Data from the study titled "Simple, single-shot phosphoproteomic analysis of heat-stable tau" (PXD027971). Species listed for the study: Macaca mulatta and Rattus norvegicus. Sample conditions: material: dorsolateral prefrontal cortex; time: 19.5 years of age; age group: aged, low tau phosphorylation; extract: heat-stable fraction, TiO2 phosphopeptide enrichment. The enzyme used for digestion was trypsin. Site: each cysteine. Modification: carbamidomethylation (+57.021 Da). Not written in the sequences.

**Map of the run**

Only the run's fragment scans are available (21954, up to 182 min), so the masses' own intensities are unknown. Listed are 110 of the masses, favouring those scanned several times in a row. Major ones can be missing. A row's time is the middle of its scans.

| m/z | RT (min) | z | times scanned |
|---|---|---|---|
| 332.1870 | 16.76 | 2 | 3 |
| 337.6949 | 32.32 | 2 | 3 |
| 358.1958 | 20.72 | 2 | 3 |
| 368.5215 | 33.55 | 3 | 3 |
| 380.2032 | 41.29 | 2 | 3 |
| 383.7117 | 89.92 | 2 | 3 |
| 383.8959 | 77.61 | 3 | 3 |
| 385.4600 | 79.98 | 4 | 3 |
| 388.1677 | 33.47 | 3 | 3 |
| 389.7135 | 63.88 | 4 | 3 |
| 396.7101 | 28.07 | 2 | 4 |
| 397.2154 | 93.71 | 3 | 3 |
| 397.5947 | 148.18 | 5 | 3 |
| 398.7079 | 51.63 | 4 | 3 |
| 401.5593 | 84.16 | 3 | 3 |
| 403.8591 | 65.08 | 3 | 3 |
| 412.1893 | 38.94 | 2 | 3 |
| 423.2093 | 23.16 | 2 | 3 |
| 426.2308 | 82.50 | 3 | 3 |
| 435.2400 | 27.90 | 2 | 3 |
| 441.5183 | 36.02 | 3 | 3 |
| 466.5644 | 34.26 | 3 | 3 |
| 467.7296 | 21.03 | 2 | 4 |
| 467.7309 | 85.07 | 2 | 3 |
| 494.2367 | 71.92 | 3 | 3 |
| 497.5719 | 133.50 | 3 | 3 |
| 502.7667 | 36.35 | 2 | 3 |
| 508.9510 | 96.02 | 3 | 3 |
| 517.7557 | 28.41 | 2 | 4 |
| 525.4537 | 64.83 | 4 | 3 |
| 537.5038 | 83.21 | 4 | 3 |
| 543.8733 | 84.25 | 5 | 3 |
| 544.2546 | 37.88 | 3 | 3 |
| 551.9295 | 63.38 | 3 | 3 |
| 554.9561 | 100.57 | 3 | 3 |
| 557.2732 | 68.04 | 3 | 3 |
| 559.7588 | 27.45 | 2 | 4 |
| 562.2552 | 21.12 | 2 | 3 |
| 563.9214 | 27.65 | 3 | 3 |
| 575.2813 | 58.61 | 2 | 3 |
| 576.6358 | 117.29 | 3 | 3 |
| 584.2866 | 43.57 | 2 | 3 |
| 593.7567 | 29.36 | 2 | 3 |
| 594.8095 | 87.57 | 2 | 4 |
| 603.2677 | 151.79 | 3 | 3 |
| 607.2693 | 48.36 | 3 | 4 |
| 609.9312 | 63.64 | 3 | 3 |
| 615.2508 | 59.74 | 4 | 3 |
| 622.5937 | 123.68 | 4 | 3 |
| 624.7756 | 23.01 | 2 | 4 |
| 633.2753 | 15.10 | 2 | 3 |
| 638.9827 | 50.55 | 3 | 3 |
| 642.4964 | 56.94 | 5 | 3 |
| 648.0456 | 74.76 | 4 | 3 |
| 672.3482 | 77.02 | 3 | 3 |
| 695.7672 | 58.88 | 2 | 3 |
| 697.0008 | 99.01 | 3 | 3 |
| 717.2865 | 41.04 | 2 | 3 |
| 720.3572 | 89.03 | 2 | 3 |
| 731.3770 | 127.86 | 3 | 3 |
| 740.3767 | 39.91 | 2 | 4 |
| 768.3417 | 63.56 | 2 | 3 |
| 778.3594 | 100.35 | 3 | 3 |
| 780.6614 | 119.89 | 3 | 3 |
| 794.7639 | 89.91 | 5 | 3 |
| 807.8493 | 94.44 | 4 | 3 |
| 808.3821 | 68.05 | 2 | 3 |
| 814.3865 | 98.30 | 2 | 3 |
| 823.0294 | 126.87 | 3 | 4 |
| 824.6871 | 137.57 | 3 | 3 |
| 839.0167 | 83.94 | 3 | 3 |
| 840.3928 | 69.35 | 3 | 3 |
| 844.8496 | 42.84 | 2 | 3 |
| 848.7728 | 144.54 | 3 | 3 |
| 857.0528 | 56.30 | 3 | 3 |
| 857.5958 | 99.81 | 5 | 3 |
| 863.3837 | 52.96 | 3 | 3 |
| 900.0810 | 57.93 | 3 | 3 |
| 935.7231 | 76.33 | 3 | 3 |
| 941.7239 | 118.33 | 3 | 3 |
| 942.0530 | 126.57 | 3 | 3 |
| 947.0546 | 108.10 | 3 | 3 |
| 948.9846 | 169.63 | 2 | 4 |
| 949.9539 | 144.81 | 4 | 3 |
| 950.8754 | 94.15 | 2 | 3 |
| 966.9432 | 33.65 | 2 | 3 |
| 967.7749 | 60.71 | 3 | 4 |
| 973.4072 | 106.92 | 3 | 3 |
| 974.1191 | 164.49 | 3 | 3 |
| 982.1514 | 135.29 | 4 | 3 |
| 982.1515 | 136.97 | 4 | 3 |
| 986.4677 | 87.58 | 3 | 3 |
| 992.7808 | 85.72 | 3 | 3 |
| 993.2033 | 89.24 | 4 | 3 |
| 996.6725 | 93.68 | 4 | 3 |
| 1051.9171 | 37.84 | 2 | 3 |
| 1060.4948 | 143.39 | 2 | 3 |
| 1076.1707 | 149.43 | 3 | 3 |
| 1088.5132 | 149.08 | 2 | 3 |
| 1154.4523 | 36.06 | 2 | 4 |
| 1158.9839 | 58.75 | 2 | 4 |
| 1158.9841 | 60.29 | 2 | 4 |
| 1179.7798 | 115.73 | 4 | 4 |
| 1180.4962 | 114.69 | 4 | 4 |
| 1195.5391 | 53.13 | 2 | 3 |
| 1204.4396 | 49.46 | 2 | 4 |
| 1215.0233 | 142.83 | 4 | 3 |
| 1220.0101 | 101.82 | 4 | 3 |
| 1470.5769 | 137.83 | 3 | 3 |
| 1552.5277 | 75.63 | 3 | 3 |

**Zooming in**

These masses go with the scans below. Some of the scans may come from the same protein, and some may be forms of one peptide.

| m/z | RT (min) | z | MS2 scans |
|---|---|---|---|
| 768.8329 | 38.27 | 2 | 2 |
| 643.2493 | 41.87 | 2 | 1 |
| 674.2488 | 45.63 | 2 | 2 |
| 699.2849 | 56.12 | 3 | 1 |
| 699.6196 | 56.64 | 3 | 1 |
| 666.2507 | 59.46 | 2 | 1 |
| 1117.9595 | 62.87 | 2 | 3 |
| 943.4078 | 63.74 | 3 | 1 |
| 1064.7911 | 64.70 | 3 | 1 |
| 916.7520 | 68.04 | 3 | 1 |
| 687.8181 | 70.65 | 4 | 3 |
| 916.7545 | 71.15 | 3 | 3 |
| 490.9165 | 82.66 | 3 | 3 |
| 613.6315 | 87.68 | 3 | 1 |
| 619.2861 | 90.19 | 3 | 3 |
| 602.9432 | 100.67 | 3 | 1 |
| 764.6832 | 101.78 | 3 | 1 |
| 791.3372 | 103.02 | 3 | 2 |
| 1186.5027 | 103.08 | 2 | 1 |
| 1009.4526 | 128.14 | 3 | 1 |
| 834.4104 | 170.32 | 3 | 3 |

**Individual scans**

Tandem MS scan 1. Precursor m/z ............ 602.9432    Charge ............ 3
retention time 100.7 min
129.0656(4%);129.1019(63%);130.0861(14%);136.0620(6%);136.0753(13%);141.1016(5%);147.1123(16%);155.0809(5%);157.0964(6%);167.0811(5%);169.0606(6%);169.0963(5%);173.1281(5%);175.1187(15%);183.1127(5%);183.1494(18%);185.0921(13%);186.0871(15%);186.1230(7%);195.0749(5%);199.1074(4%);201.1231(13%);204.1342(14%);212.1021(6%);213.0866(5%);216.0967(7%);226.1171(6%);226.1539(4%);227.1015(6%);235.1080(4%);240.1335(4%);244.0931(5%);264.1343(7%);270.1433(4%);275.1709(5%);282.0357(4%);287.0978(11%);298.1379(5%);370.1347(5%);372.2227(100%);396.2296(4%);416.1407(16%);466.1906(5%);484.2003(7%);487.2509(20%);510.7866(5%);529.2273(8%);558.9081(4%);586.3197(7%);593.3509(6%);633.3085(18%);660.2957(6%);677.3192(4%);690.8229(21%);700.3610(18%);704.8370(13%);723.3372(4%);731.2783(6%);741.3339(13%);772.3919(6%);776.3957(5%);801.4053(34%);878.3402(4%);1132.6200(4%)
Proposed peptide: N(deam)GNELSDFQTNVDPAGK (confidence 90%); NGN(deam)ELSDFQTNVDPAGK (confidence 5%)
Protein: a variant or close relative of Ig-like domain-containing protein (EGK_02589, G7N2S2)
Fragment assignments (best match):
y1-H2O 129.1019
y1-NH3 130.0861
y1 147.1123
y2-H2O 186.1230
y2 204.1342
PAG internal 226.1171
y3 275.1709
b3 287.0978
y4 372.2227
b4 416.1407
y5 487.2509
b5 529.2273
y6 586.3197
y7 700.3610
b7 731.2783
y8 801.4053
b8 878.3402

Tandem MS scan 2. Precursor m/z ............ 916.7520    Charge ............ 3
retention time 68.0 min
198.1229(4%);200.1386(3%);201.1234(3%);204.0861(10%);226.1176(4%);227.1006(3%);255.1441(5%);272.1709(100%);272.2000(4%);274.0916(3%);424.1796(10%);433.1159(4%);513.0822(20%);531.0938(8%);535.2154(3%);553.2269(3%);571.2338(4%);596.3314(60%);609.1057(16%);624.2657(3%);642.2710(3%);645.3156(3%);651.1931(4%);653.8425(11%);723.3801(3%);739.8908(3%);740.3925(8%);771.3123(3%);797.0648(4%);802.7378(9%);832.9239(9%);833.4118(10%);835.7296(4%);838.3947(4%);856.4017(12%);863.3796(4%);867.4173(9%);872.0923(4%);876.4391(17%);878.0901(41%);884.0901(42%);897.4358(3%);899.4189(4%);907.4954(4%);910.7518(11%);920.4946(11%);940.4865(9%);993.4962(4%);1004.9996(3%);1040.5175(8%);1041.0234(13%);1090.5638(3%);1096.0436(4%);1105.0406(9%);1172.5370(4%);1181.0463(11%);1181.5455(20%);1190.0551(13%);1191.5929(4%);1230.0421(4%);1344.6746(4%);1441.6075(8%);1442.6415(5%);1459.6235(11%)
Proposed peptide: EDS(ph)KEAEKSGEATDGARPQALPEPR (confidence 99%)
Protein: Chromogranin-A (CHGA, H9FPA7)
Fragment assignments:
PQ-CO internal 198.1229
PQ internal 226.1176
PE internal 227.1006
y2-NH3 255.1441
y2 272.1709
b10++ 571.2338
y11++ 596.3314
b6-H3PO4 642.2710
b5-H2O 651.1931
y12++ 653.8425
y14++ 739.8908
b7-H3PO4 771.3123
y16++ 832.9239
y17-H2O++ 867.4173
y17++ 876.4391
prec-H3PO4+++ 884.0901
b8-H3PO4 899.4189
y8 907.4954
prec-H2O+++ 910.7518
y18++ 940.4865
y19++ 1004.9996
y20++ 1040.5175
y20++ 13C 1041.0234
y21-H2O++ 1096.0436
y21++ 1105.0406
b23-H3PO4++ 1190.0551
b23-H2O++ 1230.0421
b14-H3PO4 1459.6235

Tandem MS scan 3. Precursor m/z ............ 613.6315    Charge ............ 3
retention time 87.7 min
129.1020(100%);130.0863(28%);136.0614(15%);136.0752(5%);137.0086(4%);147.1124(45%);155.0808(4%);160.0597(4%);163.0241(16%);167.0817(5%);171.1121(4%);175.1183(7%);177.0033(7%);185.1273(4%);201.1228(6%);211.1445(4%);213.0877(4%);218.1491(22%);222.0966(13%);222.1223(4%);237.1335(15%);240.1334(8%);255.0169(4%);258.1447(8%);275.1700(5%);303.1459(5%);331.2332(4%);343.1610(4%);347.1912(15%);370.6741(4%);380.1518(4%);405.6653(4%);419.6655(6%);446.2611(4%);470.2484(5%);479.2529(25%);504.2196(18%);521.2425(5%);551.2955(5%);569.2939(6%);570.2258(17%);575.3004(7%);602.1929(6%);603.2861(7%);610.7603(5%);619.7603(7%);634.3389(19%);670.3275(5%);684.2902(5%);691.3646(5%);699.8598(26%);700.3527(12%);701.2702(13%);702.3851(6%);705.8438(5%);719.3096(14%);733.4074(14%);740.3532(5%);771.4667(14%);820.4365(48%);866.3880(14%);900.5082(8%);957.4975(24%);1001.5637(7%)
Proposed peptide: YRS(ph)DVHTEAVQAALAK (confidence 99%)
Protein: Disco-interacting protein 2 homolog C (DIP2C, H9FRJ5)
Fragment assignments:
y1-H2O 129.1020
y1-NH3 130.0863
imm. Y 136.0752
y1 147.1124
y2-NH3 201.1228
y2 218.1491
b2-NH3 303.1459
y3 331.2332
b6-H3PO4++ 370.6741
b6++ 419.6655
b4-H3PO4 504.2196
b9-H3PO4++ 521.2425
b9++ 570.2258
b4 602.1929
b5-H3PO4 603.2861
b10-H2O++ 610.7603
b10++ 619.7603
b12-H3PO4++ 670.3275
b5 701.2702
b13-H3PO4++ 705.8438
b12++ 719.3096
b6-H3PO4 740.3532
y8 771.4667
y9 900.5082
y10 1001.5637

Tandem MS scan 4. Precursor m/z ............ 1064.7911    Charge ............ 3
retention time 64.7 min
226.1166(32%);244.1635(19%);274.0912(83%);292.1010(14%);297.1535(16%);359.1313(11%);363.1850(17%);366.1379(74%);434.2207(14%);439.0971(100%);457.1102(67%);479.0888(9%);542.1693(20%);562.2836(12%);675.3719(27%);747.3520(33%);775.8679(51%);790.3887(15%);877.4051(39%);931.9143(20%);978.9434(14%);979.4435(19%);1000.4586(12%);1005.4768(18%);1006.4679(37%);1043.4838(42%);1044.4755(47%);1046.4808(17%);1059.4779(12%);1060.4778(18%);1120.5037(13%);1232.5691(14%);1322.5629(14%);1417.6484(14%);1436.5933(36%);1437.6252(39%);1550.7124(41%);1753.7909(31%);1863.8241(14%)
Proposed peptide: GSSQPASHKGS(ph)PEPSEINSDDNTDLQASEK (confidence 45%); GSS(ph)QPASHKGSPEPSEINSDDNTDLQASEK (confidence 25%); GS(ph)SQPASHKGSPEPSEINSDDNTDLQASEK (confidence 10%); GSSQPAS(ph)HKGSPEPSEINSDDNTDLQASEK (confidence 10%)
Protein: Protein prune homolog 2 (PRUNE2, A0A1D5QMC1)
Fragment assignments (best match):
QPA internal 297.1535
y3 363.1850
y4 434.2207
y5 562.2836
y7 790.3887
y17++ 931.9143
y9 1005.4768
b11-H3PO4 1006.4679
y10 1120.5037
b13-H3PO4 1232.5691
y12 1322.5629
y13 1436.5933

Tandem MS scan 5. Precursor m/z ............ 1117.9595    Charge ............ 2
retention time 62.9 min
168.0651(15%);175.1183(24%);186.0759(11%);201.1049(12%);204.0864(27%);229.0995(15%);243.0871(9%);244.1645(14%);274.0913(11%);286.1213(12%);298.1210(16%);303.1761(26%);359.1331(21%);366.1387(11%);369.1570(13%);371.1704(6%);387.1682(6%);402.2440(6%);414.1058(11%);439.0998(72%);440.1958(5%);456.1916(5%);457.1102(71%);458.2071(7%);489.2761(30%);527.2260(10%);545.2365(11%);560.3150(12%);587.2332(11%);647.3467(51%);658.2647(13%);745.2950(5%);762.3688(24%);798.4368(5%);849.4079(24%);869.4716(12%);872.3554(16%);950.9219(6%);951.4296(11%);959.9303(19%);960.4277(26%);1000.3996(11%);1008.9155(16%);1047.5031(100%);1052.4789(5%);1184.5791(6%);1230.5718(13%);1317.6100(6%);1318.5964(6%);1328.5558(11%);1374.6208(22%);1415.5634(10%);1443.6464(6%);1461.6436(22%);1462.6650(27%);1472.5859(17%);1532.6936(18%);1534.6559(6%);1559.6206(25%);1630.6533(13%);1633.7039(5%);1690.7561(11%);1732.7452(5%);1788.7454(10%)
Proposed peptide: MSPMGTASGSNS(ph)PTSDSASVQR (confidence 98%)
Protein: AN1-type zinc finger protein 5 (ZFAND5, F7C2C8)
Fragment assignments:
y1 175.1183
PM-CO internal 201.1049
PM internal 229.0995
PMG internal 286.1213
b3-H2O 298.1210
y2 303.1761
PMGT internal 387.1682
y3 402.2440
PMGTA internal 458.2071
y4 489.2761
PMGTAS internal 545.2365
y5 560.3150
b6-H2O 587.2332
y6 647.3467
b7-H2O 658.2647
b8-H2O 745.2950
y7 762.3688
y8 849.4079
y20-H3PO4++ 959.9303
y20-H3PO4++ 13C 960.4277
y20-NH3++ 1000.3996
y20++ 1008.9155
y10 1047.5031
y12-H3PO4 1230.5718
y13-H3PO4 1317.6100
y12 1328.5558
y14-H3PO4 1374.6208
y13 1415.5634
y15-H3PO4 1461.6436
y14 1472.5859
y16-H3PO4 1532.6936
y15 1559.6206
y16 1630.6533
y18-H3PO4 1690.7561
y18 1788.7454

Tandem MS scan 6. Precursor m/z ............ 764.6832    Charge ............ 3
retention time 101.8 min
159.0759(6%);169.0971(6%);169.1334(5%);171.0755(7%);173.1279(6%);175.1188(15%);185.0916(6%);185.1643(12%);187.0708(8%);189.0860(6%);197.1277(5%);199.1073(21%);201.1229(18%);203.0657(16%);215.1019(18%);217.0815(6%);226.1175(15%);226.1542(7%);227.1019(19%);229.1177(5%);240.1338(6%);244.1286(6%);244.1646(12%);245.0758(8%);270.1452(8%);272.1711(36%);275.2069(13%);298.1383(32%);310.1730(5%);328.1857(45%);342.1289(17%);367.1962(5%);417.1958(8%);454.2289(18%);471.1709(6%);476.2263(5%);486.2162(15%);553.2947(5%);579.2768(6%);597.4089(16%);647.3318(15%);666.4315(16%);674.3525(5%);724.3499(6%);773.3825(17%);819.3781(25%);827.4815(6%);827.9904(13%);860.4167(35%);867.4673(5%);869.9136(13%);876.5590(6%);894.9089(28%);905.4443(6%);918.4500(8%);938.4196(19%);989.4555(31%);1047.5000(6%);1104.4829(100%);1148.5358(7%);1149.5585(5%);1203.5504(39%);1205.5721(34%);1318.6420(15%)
Proposed peptide: DSLTSPEDELGTEVGDEAGDKK (confidence 99%)
Protein: Family with sequence similarity 171 member A2 (FAM171A2, A0A1D5QCN3)
Fragment assignments:
b2 203.0657
y2 275.2069
b3-H2O 298.1383
PED internal 342.1289
b4 417.1958
PEDE internal 471.1709
b5-H2O 486.2162
y6 647.3318
y14++ 724.3499
y8 819.3781
y17++ 894.9089
y9 918.4500
y18++ 938.4196
y10 1047.5000
y11 1148.5358
y12 1205.5721
y13 1318.6420

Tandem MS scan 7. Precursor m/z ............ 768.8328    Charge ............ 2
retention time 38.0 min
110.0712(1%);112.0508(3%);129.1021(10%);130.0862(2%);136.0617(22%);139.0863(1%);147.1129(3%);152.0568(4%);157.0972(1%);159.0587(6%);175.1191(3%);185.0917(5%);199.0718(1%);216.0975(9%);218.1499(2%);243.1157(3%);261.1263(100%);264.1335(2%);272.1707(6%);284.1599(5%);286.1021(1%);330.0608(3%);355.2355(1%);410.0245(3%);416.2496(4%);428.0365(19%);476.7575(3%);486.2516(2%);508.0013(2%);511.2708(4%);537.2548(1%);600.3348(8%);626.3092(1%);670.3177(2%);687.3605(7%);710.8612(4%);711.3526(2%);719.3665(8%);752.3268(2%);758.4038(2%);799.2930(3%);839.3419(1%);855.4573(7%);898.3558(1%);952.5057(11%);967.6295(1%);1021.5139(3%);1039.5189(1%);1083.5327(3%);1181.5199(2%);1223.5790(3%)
Proposed peptide: SQSDS(ph)PPASPSPTAK (confidence 98%)
Protein: Protein phosphatase 1, regulatory subunit 12B (Ppp1r12b, A0A8I6GIK9, Rattus norvegicus)
Fragment assignments:
y1-H2O 129.1021
y1-NH3 130.0862
y1 147.1129
b2-NH3 199.0718
b2 216.0975
y2 218.1499
b3-NH3 286.1021
y4 416.2496
y10++ 476.7575
y5-NH3 486.2516
y11-H3PO4++ 511.2708
y6 600.3348
y7 687.3605
b8-H3PO4 752.3268
y8 758.4038
y9 855.4573
y10 952.5057
y13-H3PO4 1223.5790

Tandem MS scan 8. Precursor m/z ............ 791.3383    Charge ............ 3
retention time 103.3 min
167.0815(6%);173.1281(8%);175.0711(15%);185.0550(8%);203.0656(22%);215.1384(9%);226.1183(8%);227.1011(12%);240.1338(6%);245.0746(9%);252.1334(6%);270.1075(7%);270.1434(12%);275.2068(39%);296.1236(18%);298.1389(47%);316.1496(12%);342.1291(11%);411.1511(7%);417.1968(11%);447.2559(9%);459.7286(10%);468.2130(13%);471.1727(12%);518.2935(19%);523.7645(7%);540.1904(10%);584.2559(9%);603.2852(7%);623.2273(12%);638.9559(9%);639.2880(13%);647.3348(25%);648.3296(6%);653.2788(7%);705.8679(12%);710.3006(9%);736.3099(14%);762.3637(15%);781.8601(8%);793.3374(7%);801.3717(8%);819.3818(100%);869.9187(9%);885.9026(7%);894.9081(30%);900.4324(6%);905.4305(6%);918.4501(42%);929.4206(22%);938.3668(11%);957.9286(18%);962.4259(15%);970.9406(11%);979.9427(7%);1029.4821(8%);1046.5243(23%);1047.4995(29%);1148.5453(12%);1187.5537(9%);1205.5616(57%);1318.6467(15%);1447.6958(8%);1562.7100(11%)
Relative to scan 6, this peptide measures about 79.97 Da heavier. Shared peaks include scan 6's y6, y8, y9, y10, y11, y12, y13 and y17++.
Proposed peptide: DSLTS(ph)PEDELGTEVGDEAGDKK (confidence 99%)
Protein: Family with sequence similarity 171 member A2 (FAM171A2, A0A1D5QCN3)
Fragment assignments:
a2 175.0711
b2-H2O 185.0550
b2 203.0656
LT internal 215.1384
PE internal 227.1011
ED internal 245.0746
y2 275.2068
b3-H2O 298.1389
b3 316.1496
PED internal 342.1291
b4 417.1968
y4 447.2559
y9++ 459.7286
PEDE internal 471.1727
y5 518.2935
PEDEL internal 584.2559
y12++ 603.2852
y6 647.3348
y7 762.3637
y15++ 781.8601
y8-H2O 801.3717
y8 819.3818
y17-H2O++ 885.9026
y17++ 894.9081
y9-H2O 900.4324
y9 918.4501
y18-H3PO4++ 929.4206
y19-H3PO4++ 979.9427
y10-H2O 1029.4821
y10 1047.4995
y11 1148.5453
y12-H2O 1187.5537
y12 1205.5616
y13 1318.6467
y14 1447.6958
y15 1562.7100

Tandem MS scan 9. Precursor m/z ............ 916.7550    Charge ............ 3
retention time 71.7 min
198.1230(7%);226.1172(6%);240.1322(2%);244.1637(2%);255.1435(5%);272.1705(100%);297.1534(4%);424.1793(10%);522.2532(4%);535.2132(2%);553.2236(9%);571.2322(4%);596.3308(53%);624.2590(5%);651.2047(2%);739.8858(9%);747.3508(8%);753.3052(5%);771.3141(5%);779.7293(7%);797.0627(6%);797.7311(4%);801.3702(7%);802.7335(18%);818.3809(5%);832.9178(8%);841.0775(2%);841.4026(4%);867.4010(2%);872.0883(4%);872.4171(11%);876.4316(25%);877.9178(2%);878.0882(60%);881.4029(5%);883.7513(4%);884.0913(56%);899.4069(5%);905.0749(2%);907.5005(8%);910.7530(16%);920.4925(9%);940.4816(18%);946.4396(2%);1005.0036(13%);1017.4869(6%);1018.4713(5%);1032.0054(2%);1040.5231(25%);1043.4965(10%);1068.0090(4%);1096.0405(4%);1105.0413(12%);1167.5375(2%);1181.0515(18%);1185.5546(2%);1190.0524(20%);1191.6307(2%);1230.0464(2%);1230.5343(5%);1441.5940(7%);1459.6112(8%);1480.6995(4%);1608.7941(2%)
The same precursor as scan 2, but 4 min later. The peaks in common include that scan's y11++, y14++, y16++, y17++, y18++, y19++, y20++ and y21++.
Proposed peptide: EDS(ph)KEAEKSGEATDGARPQALPEPR (confidence 90%)
Protein: Chromogranin-A (CHGA, H9FPA7)
Fragment assignments:
PQ-CO internal 198.1230
PQ internal 226.1172
y2-NH3 255.1435
y2 272.1705
PQA internal 297.1534
y11++ 596.3308
b5-H2O 651.2047
y14++ 739.8858
b7-H3PO4 771.3141
y22+++ 779.7293
y16++ 832.9178
y17++ 876.4316
prec-H3PO4+++ 884.0913
b8-H3PO4 899.4069
y8 907.5005
prec-H2O+++ 910.7530
y18++ 940.4816
y19++ 1005.0036
y20-NH3++ 1032.0054
y20++ 1040.5231
y21-H2O++ 1096.0405
y21++ 1105.0413
b23-H3PO4++ 1190.0524
b23-NH3++ 1230.5343
b14-H3PO4 1459.6112

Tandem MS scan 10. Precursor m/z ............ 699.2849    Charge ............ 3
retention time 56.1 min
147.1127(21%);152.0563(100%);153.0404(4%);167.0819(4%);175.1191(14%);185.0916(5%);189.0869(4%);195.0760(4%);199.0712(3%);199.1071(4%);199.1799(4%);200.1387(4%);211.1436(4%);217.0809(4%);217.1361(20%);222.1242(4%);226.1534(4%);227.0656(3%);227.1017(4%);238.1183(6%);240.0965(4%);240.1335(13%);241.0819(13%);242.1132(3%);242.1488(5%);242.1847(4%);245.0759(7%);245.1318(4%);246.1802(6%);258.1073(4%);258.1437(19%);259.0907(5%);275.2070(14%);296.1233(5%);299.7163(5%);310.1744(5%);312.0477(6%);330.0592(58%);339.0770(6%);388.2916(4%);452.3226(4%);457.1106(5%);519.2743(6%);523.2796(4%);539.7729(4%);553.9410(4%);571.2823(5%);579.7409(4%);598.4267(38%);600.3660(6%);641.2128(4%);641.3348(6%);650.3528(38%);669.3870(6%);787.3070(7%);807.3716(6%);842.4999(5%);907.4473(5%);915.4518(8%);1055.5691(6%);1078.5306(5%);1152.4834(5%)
Proposed peptide: KES(ph)ESEDS(ph)SDDEPLIKK (confidence 30%); KES(ph)ESEDSS(ph)DDEPLIKK (confidence 30%); KESES(ph)EDS(ph)SDDEPLIKK (confidence 20%); KESES(ph)EDSS(ph)DDEPLIKK (confidence 15%)
Protein: Protein DEK (DEK, H9ESD0)
Fragment assignments (best match):
y1 147.1127
b2-H2O 240.1335
b2 258.1437
y2 275.2070
y5++ 299.7163
y3 388.2916
PLIK internal 452.3226
y5 598.4267
b5 641.2128
b7-H3PO4 787.3070
y7 842.4999

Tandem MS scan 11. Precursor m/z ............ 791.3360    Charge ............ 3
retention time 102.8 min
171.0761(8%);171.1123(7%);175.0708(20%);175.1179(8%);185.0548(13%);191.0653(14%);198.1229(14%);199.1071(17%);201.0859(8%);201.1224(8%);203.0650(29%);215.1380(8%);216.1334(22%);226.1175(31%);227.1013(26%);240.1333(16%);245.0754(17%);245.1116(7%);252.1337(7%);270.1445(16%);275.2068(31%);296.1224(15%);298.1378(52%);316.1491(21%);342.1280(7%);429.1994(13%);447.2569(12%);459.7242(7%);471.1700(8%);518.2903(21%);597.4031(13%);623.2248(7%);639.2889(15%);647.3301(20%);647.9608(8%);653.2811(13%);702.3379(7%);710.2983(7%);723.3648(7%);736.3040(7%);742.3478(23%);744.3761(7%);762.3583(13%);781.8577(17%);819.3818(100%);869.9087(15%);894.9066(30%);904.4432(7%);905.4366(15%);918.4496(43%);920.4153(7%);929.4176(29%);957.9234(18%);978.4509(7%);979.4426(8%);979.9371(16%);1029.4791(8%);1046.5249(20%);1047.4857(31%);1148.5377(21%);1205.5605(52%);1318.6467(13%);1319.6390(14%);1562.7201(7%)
The same precursor as scan 8. Recurring here: that scan's y9++, y10, y11, y12, y13, y15, y15++ and y17++.
Proposed peptide: DSLTS(ph)PEDELGTEVGDEAGDKK (confidence 99%)
Protein: Family with sequence similarity 171 member A2 (FAM171A2, A0A1D5QCN3)
Fragment assignments:
LG internal 171.1123
a2 175.0708
b2-H2O 185.0548
PE-CO internal 199.1071
EA internal 201.0859
SL internal 201.1224
b2 203.0650
LT internal 215.1380
PE internal 227.1013
ED internal 245.0754
y2 275.2068
b3-H2O 298.1378
b3 316.1491
PED internal 342.1280
y4 447.2569
y9++ 459.7242
PEDE internal 471.1700
y5 518.2903
y6 647.3301
y7 762.3583
y15++ 781.8577
y8 819.3818
y17++ 894.9066
y9 918.4496
y18-H3PO4++ 929.4176
y19-H3PO4++ 979.9371
y10-H2O 1029.4791
y10 1047.4857
y11 1148.5377
y12 1205.5605
y13 1318.6467
y13 13C 1319.6390
y15 1562.7201

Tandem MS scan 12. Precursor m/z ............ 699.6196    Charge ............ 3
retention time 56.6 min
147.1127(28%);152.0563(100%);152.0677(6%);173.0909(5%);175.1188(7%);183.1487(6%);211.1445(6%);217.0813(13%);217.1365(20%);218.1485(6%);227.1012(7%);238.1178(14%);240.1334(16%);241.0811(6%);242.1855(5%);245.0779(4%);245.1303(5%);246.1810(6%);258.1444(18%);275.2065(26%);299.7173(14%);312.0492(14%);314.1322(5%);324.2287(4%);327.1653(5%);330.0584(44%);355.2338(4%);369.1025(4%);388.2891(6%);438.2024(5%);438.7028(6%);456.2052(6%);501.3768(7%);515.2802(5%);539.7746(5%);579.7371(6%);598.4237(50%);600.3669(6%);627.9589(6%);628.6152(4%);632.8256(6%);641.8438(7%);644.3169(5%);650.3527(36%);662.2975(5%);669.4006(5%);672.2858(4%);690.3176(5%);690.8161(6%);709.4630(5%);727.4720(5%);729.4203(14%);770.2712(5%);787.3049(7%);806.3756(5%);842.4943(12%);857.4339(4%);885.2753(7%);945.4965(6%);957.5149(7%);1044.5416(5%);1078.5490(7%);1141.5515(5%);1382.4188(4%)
Proposed peptide: KES(ph)ESEDS(ph)SDDEPLIKK with an M+1 precursor (confidence 65%); KESES(ph)EDS(ph)SDDEPLIKK with an M+1 precursor (confidence 15%); KES(ph)ESEDSS(ph)DDEPLIKK with an M+1 precursor (confidence 15%)
Protein: Protein DEK (DEK, H9ESD0)
Fragment assignments (best match):
y1 147.1127
b2-H2O 240.1334
b2 258.1444
y2 275.2065
y5++ 299.7173
PLI internal 324.2287
b3-H3PO4 327.1653
y6-H2O++ 355.2338
y3 388.2891
b4-H3PO4 456.2052
y4 501.3768
y5 598.4237
b6-H3PO4 672.2858
y6-H2O 709.4630
y6 727.4720
b6 770.2712
b7-H3PO4 787.3049
y7 842.4943
b7 885.2753
y8 957.5149
y9 1044.5416

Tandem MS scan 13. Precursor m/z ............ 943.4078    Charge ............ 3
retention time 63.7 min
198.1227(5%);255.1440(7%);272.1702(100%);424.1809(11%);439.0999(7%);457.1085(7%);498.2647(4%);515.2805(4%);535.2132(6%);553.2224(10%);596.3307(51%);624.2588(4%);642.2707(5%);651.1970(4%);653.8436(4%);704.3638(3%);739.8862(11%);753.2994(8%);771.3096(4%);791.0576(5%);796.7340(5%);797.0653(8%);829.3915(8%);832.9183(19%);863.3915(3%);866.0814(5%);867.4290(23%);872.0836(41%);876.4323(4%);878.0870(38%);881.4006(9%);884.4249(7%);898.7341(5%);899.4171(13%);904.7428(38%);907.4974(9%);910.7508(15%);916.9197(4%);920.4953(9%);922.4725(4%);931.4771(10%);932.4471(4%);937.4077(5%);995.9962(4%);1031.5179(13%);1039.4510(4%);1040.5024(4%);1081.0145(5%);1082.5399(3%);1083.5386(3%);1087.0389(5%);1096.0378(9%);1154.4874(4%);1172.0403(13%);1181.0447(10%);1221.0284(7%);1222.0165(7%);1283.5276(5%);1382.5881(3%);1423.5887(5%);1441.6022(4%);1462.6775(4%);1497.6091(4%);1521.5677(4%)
Compared with scan 9, this peptide measures about 79.96 Da heavier. Shared peaks include that scan's y2, y8, y11++, y14++ and y16++.
Proposed peptide: EDS(ph)KEAEKS(ph)GEATDGARPQALPEPR (confidence 99%)
Protein: Chromogranin-A (CHGA, H9FPA7)
Fragment assignments:
y2-NH3 255.1440
y2 272.1702
y4 498.2647
y11++ 596.3307
b6-H3PO4 642.2707
b5-H2O 651.1970
y12++ 653.8436
y13++ 704.3638
y14++ 739.8862
b7-H3PO4 771.3096
y16++ 832.9183
y17-H3PO4++ 867.4290
y8 907.4974
prec-H3PO4+++ 910.7508
y18-H3PO4++ 931.4771
prec-H2O+++ 937.4077
y19-H3PO4++ 995.9962
y20-H3PO4++ 1031.5179
y21-H3PO4++ 1096.0378

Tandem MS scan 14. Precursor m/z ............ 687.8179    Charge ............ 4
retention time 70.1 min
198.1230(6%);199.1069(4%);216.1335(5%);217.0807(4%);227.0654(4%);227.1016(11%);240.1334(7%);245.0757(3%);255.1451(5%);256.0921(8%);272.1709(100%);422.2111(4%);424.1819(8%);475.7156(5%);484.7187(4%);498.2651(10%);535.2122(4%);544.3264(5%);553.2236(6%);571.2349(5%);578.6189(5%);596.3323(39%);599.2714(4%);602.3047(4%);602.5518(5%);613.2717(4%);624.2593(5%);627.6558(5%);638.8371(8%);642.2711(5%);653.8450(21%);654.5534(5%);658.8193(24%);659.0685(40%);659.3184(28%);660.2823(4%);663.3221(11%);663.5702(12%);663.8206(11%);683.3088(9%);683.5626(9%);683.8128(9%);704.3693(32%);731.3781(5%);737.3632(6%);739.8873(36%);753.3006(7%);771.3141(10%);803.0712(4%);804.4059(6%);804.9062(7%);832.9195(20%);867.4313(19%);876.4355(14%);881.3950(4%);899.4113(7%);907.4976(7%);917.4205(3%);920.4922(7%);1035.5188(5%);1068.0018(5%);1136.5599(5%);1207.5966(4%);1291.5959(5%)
The same neutral mass as scan 9, at another charge, but 2 min earlier. A modification may sit on another residue here, which would move the fragments between the two sites. Shared peaks include scan 9's y2, y8, y11++, y14++ and y16++.
Proposed peptide: EDSKEAEKS(ph)GEATDGARPQALPEPR (confidence 90%); EDS(ph)KEAEKSGEATDGARPQALPEPR (confidence 10%)
Protein: Chromogranin-A (CHGA, H9FPA7)
Fragment assignments (best match):
SK-H2O internal 198.1230
PE-CO internal 199.1069
SK internal 216.1335
a2 217.0807
b2-H2O 227.0654
PE internal 227.1016
b2 245.0757
y2-NH3 255.1451
y2 272.1709
y4 498.2651
y11++ 596.3323
b6-H2O 642.2711
y12++ 653.8450
b6 660.2823
prec-H3PO4++++ 663.3221
prec-H3PO4++++ 13C 663.5702
prec-H3PO4++++ 13C2 663.8206
prec-H2O++++ 683.3088
prec-NH3++++ 683.5626
prec-NH3++++ 13C 683.8128
y13++ 704.3693
y14-NH3++ 731.3781
y14++ 739.8873
b7-H2O 771.3141
y15++ 804.4059
y15++ 13C 804.9062
y16++ 832.9195
y17-H3PO4++ 867.4313
b8-H2O 899.4113
y8 907.4976
b8 917.4205

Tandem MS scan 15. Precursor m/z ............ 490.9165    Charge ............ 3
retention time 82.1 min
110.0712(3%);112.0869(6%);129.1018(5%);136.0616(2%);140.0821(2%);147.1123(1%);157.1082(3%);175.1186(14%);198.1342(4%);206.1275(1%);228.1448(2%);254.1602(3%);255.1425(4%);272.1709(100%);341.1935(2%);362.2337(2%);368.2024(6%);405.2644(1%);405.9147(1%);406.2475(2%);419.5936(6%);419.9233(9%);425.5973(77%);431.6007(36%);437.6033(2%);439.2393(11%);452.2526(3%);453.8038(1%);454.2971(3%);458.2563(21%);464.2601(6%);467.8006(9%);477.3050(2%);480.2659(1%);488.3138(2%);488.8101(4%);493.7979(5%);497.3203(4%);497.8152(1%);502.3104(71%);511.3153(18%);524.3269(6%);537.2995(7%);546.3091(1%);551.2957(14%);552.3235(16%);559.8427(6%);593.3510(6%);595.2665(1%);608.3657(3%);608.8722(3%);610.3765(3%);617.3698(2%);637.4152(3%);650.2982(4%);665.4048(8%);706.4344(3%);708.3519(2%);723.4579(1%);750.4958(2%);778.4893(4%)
Proposed peptide: RAAS(ph)ALLLRS(ph)PR (confidence 99%)
Protein: Iron-sulfur cluster assembly enzyme ISCU (ISCU, A0A1D5RCM1)
Fragment assignments:
imm. R-NH3 112.0869
y1-H2O 157.1082
y1 175.1186
b2 228.1448
y2-H2O 254.1602
y2-NH3 255.1425
y2 272.1709
y3-H3PO4 341.1935
y6-H3PO4++ 362.2337
b4-H3PO4 368.2024
b5-H3PO4 439.2393
y8-H3PO4++ 454.2971
prec-H3PO4+++ 458.2563
b9-H3PO4++ 467.8006
b10-H3PO4++ 551.2957
b6-H3PO4 552.3235
y4 595.2665
y5-H3PO4 610.3765
b6 650.2982
b7-H3PO4 665.4048
y5 708.3519
y6-H3PO4 723.4579
b8-H3PO4 778.4893

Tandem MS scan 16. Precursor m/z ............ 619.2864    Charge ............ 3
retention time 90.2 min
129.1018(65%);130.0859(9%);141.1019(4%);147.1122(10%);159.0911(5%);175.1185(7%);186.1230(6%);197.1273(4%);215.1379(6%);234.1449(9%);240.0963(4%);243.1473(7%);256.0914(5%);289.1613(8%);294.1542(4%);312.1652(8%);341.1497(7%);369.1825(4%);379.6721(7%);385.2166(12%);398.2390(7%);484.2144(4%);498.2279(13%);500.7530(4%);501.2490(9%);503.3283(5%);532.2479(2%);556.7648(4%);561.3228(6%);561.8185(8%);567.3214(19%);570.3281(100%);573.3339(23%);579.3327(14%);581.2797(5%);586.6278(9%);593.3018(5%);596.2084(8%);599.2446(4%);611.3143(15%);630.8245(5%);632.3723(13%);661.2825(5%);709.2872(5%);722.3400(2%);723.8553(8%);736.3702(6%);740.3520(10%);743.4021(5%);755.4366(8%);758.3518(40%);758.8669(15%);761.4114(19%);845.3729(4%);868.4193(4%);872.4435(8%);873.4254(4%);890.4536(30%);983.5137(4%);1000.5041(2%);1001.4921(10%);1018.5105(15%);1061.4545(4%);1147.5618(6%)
Proposed peptide: GGKS(ph)GELEQEEERLSK (confidence 99%)
Protein: Chromogranin-A (CHGA, H9FPA7)
Fragment assignments:
y1-H2O 129.1018
y1-NH3 130.0859
y1 147.1122
y2 234.1449
b3 243.1473
b4-H3PO4 312.1652
b5-H3PO4 369.1825
b6-H3PO4 498.2279
y8-H2O++ 500.7530
y8-NH3++ 501.2490
y4 503.3283
prec-H3PO4+++ 586.6278
b6 596.2084
b7-H3PO4 611.3143
y10++ 630.8245
y5 632.3723
b7 709.2872
y12++ 723.8553
b8-H3PO4 740.3520
y6-H2O 743.4021
y6 761.4114
b9-H3PO4 868.4193
y7-H2O 872.4435
y7-NH3 873.4254
y7 890.4536
y8-H2O 1000.5041
y8-NH3 1001.4921
y8 1018.5105
y9 1147.5618

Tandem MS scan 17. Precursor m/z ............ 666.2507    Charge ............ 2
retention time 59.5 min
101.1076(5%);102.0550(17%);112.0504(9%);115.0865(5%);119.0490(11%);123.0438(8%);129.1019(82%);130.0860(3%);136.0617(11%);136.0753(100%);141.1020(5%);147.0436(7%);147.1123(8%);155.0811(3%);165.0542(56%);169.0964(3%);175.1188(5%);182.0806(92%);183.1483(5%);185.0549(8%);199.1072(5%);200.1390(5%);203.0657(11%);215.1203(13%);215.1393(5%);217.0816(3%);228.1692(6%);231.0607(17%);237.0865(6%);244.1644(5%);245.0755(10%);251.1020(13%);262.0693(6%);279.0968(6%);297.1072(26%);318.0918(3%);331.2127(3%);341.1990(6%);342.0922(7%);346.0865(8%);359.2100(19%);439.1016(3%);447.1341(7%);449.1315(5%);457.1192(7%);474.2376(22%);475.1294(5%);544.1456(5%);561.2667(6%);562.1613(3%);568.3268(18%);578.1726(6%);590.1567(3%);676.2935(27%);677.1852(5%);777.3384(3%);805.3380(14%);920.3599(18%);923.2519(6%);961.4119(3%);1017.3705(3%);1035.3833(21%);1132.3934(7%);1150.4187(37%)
Proposed peptide: KVMDSDEDDDY (confidence 99%)
Protein: Programmed cell death protein 5 (PDCD5, F6S8R2)
Fragment assignments:
a1 101.1076
imm. E 102.0550
imm. Y 136.0753
y1 182.0806
DS-H2O internal 185.0549
DS internal 203.0657
DE-CO internal 217.0816
b2 228.1692
DD internal 231.0607
DE internal 245.0755
y2-H2O 279.0968
y2 297.1072
DSD internal 318.0918
a3 331.2127
b3-H2O 341.1990
DDD internal 346.0865
b3 359.2100
DSDE internal 447.1341
MDSD internal 449.1315
b4 474.2376
DEDD internal 475.1294
b5 561.2667
b6 676.2935
a7 777.3384
b7 805.3380
b8 920.3599
b9-H2O 1017.3705
b9 1035.3833
b10-H2O 1132.3934
b10 1150.4187

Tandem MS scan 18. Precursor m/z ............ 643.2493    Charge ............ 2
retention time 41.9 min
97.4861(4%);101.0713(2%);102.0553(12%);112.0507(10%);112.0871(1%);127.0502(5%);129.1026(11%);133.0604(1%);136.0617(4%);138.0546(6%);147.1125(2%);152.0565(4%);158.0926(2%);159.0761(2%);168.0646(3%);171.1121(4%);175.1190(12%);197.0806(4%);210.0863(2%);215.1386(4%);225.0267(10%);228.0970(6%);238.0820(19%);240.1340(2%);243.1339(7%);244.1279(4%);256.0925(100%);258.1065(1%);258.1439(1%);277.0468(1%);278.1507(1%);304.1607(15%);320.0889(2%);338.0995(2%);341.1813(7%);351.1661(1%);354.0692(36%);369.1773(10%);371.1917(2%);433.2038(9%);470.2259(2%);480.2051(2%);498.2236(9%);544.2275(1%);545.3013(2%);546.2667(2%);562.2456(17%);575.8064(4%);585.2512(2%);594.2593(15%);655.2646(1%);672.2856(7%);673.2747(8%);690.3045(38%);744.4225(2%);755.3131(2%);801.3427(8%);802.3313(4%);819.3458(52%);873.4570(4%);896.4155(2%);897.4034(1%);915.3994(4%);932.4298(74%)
Proposed peptide: S(ph)GELEQEEER (confidence 99%)
Protein: Chromogranin-A (CHGA, H9FPA7)
Fragment assignments:
imm. Q 101.0713
imm. E 102.0553
imm. R-NH3 112.0871
b2-H3PO4 127.0502
y1-NH3 158.0926
y1 175.1190
EL-CO internal 215.1386
b2 225.0267
EL internal 243.1339
b3-H3PO4 256.0925
EQ internal 258.1065
y2 304.1607
b3 354.0692
b4-H3PO4 369.1773
LEQ internal 371.1917
y3 433.2038
b5-H3PO4 498.2236
y4 562.2456
prec-H3PO4++ 594.2593
y5-NH3 673.2747
y5 690.3045
b7-H3PO4 755.3131
y6-H2O 801.3427
y6 819.3458
y7-NH3 915.3994
y7 932.4298

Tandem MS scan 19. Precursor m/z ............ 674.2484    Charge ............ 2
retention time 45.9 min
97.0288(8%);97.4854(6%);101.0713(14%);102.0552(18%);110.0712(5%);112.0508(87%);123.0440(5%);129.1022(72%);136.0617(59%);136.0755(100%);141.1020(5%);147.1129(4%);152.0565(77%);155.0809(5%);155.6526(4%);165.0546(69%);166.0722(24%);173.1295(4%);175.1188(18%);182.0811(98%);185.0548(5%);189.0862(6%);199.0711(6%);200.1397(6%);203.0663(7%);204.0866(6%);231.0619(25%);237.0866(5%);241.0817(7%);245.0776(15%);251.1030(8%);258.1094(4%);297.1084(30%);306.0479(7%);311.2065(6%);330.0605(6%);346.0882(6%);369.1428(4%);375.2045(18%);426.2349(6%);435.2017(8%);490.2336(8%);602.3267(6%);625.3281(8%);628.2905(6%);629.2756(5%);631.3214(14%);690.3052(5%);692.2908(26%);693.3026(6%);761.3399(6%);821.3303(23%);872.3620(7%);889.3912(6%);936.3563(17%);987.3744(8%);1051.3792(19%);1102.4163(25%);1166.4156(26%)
Compared with scan 17, the neutral mass is about 16.00 Da heavier. Recurring here: scan 17's y1 and y2. Moved by the same mass: that scan's b3 to 375.2045, b4 to 490.2336, b6 to 692.2908, b7 to 821.3303, b8 to 936.3563.
Proposed peptide: KVM(ox)DSDEDDDY (confidence 99%)
Protein: Programmed cell death protein 5 (PDCD5, F6S8R2)
Fragment assignments:
imm. E 102.0552
imm. Y 136.0755
y1 182.0811
y2 297.1084
b3-CH4SO 311.2065
DDD internal 346.0882
b3 375.2045
b4-CH4SO 426.2349
b4 490.2336
b6-CH4SO 628.2905
b6 692.2908
b7 821.3303
b8-CH4SO 872.3620
b8 936.3563
b9 1051.3792
b10-CH4SO 1102.4163
b10 1166.4156

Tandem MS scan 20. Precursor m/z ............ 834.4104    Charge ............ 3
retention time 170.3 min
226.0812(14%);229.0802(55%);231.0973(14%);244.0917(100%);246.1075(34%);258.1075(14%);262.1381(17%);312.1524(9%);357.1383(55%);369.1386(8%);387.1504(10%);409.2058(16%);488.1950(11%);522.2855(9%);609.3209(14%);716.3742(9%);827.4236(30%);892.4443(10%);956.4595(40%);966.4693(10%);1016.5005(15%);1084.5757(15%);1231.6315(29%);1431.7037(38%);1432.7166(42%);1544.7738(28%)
Proposed peptide: (ac)-ADQLTEEQIAEFKEAFSLFDK (confidence 99%)
Protein: Calmodulin-1 (Calm1, P0DP29, Rattus norvegicus)
Fragment assignments:
b2 229.0802
TE internal 231.0973
DQ internal 244.0917
EQ internal 258.1075
y2 262.1381
b3 357.1383
EEQ-H2O internal 369.1386
EEQ internal 387.1504
y3 409.2058
TEEQ internal 488.1950
y4 522.2855
y5 609.3209
y7 827.4236
y15-H2O++ 892.4443
y8 956.4595
y17++ 1016.5005
y9 1084.5757
y10 1231.6315
y12 1431.7037
y12 13C 1432.7166
y13 1544.7738

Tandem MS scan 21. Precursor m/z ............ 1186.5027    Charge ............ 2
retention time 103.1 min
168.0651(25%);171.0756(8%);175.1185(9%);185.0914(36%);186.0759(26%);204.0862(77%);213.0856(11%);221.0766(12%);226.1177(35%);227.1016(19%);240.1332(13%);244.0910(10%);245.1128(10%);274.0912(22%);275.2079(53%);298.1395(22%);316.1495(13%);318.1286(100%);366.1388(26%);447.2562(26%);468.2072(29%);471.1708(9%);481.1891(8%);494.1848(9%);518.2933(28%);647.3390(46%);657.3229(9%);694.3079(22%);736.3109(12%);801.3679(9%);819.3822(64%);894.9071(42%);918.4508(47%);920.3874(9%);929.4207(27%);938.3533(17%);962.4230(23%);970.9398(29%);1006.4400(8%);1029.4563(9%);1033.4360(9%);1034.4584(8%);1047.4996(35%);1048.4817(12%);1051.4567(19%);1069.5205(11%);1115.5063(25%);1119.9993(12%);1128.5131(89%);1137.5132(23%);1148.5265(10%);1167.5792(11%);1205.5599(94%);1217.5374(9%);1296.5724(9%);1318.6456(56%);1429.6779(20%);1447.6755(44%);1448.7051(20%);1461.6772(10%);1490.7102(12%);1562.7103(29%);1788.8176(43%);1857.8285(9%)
Same neutral mass as scan 8, at another charge and at about the same time. Shared peaks include scan 8's y9, y10, y11, y12, y13, y14, y15 and y17++.
Proposed peptide: DSLTS(ph)PEDELGTEVGDEAGDKK (confidence 98%)
Protein: Family with sequence similarity 171 member A2 (FAM171A2, A0A1D5QCN3)
Fragment assignments:
PE internal 227.1016
AGD internal 244.0910
y2 275.2079
b3-H2O 298.1395
b3 316.1495
y4 447.2562
PEDE internal 471.1708
y5 518.2933
y6 647.3390
y8-H2O 801.3679
y8 819.3822
y17++ 894.9071
y9 918.4508
y18-H3PO4++ 929.4207
y10 1047.4996
y21-H2O++ 1119.9993
prec-H3PO4++ 1137.5132
y11 1148.5265
y12 1205.5599
y13 1318.6456
y14-H2O 1429.6779
y14 1447.6755
y15 1562.7103
y17 1788.8176
y18-H3PO4 1857.8285

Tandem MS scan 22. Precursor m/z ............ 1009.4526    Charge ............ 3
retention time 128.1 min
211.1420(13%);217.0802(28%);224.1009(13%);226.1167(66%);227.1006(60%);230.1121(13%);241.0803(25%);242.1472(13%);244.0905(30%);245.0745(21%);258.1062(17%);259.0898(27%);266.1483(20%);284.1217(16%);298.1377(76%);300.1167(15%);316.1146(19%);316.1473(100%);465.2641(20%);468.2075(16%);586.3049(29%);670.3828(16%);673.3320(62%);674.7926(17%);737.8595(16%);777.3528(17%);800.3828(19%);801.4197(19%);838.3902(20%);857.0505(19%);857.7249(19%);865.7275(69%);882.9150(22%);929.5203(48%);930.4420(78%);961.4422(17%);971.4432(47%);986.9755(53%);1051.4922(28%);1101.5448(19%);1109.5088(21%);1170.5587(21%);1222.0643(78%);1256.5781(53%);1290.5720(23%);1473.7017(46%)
Compared with scan 8, this peptide measures about 654.34 Da heavier. Recurring here: that scan's b3. Shifted by that mass, divided by the ion's charge: that scan's y8 to 1473.7017 (y13 here), y12++ to 930.4420 (y17++ here), y17++ to 1222.0643 (y22++ here).
Proposed peptide: DSLTS(ph)PEDELGTEVGDEAGDKKSPWQR (confidence 90%)
Protein: Family with sequence similarity 171 member A2 (FAM171A2, A0A1D5QCN3)
Fragment assignments:
ED-CO internal 217.0802
PE internal 227.1006
AGD internal 244.0905
ED internal 245.0745
EAG internal 258.1062
b3-H2O 298.1377
b3 316.1473
y7++ 465.2641
y4 586.3049
y5 673.3320
y6 801.4197
y7 929.5203
y17++ 930.4420
y18++ 986.9755
y19++ 1051.4922
y22++ 1222.0643
y23-H3PO4++ 1256.5781
y13 1473.7017

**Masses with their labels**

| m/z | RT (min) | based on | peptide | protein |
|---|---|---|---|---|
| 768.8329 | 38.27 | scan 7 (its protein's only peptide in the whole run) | SQSDS(ph)PPASPSPTAK | Ppp1r12b (rests on one peptide) |
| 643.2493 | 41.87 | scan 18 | S(ph)GELEQEEER | CHGA |
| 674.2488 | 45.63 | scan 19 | KVM(ox)DSDEDDDY | PDCD5 |
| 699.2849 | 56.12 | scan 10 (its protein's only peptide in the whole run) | KES(ph)ESEDS(ph)SDDEPLIKK (site uncertain) | DEK (rests on one peptide) |
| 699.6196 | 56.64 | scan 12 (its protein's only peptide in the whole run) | KES(ph)ESEDS(ph)SDDEPLIKK with an M+1 precursor (site uncertain) | DEK (rests on one peptide) |
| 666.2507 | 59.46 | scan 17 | KVMDSDEDDDY | PDCD5 |
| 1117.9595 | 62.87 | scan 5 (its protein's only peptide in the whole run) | MSPMGTASGSNS(ph)PTSDSASVQR | ZFAND5 (rests on one peptide) |
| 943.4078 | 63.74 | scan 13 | EDS(ph)KEAEKS(ph)GEATDGARPQALPEPR | CHGA |
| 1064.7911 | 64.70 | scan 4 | GSSQPASHKGS(ph)PEPSEINSDDNTDLQASEK (site uncertain) | PRUNE2 |
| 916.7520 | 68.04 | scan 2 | EDS(ph)KEAEKSGEATDGARPQALPEPR | CHGA |
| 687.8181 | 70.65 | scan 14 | EDSKEAEKS(ph)GEATDGARPQALPEPR (site uncertain) | CHGA |
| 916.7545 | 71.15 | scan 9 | EDS(ph)KEAEKSGEATDGARPQALPEPR | CHGA |
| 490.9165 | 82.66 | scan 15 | RAAS(ph)ALLLRS(ph)PR | ISCU |
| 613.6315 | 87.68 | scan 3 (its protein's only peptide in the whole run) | YRS(ph)DVHTEAVQAALAK | DIP2C (rests on one peptide) |
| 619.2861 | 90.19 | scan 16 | GGKS(ph)GELEQEEERLSK | CHGA |
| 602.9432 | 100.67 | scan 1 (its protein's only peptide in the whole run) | N(deam)GNELSDFQTNVDPAGK (site uncertain) | a variant or close relative of Ig-like domain-containing protein (G7N2S2) (rests on one peptide) |
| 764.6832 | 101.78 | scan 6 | DSLTSPEDELGTEVGDEAGDKK | FAM171A2 |
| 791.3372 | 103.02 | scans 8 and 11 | DSLTS(ph)PEDELGTEVGDEAGDKK | FAM171A2 |
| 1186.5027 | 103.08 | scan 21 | DSLTS(ph)PEDELGTEVGDEAGDKK | FAM171A2 |
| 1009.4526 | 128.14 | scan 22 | DSLTS(ph)PEDELGTEVGDEAGDKKSPWQR | FAM171A2 |
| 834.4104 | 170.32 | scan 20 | (ac)-ADQLTEEQIAEFKEAFSLFDK | Calm1 |

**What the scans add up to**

- Scans 2, 9, 13, 14, 16 and 18: 3 peptides of Chromogranin-A (CHGA, H9FPA7). These scans cover residues 134-158 and 320-335 of its 458 residues.
- Scans 6, 8, 11, 21 and 22: 2 peptides of Family with sequence similarity 171 member A2 (FAM171A2, A0A1D5QCN3). These scans cover residues 787-813 of its 825 residues.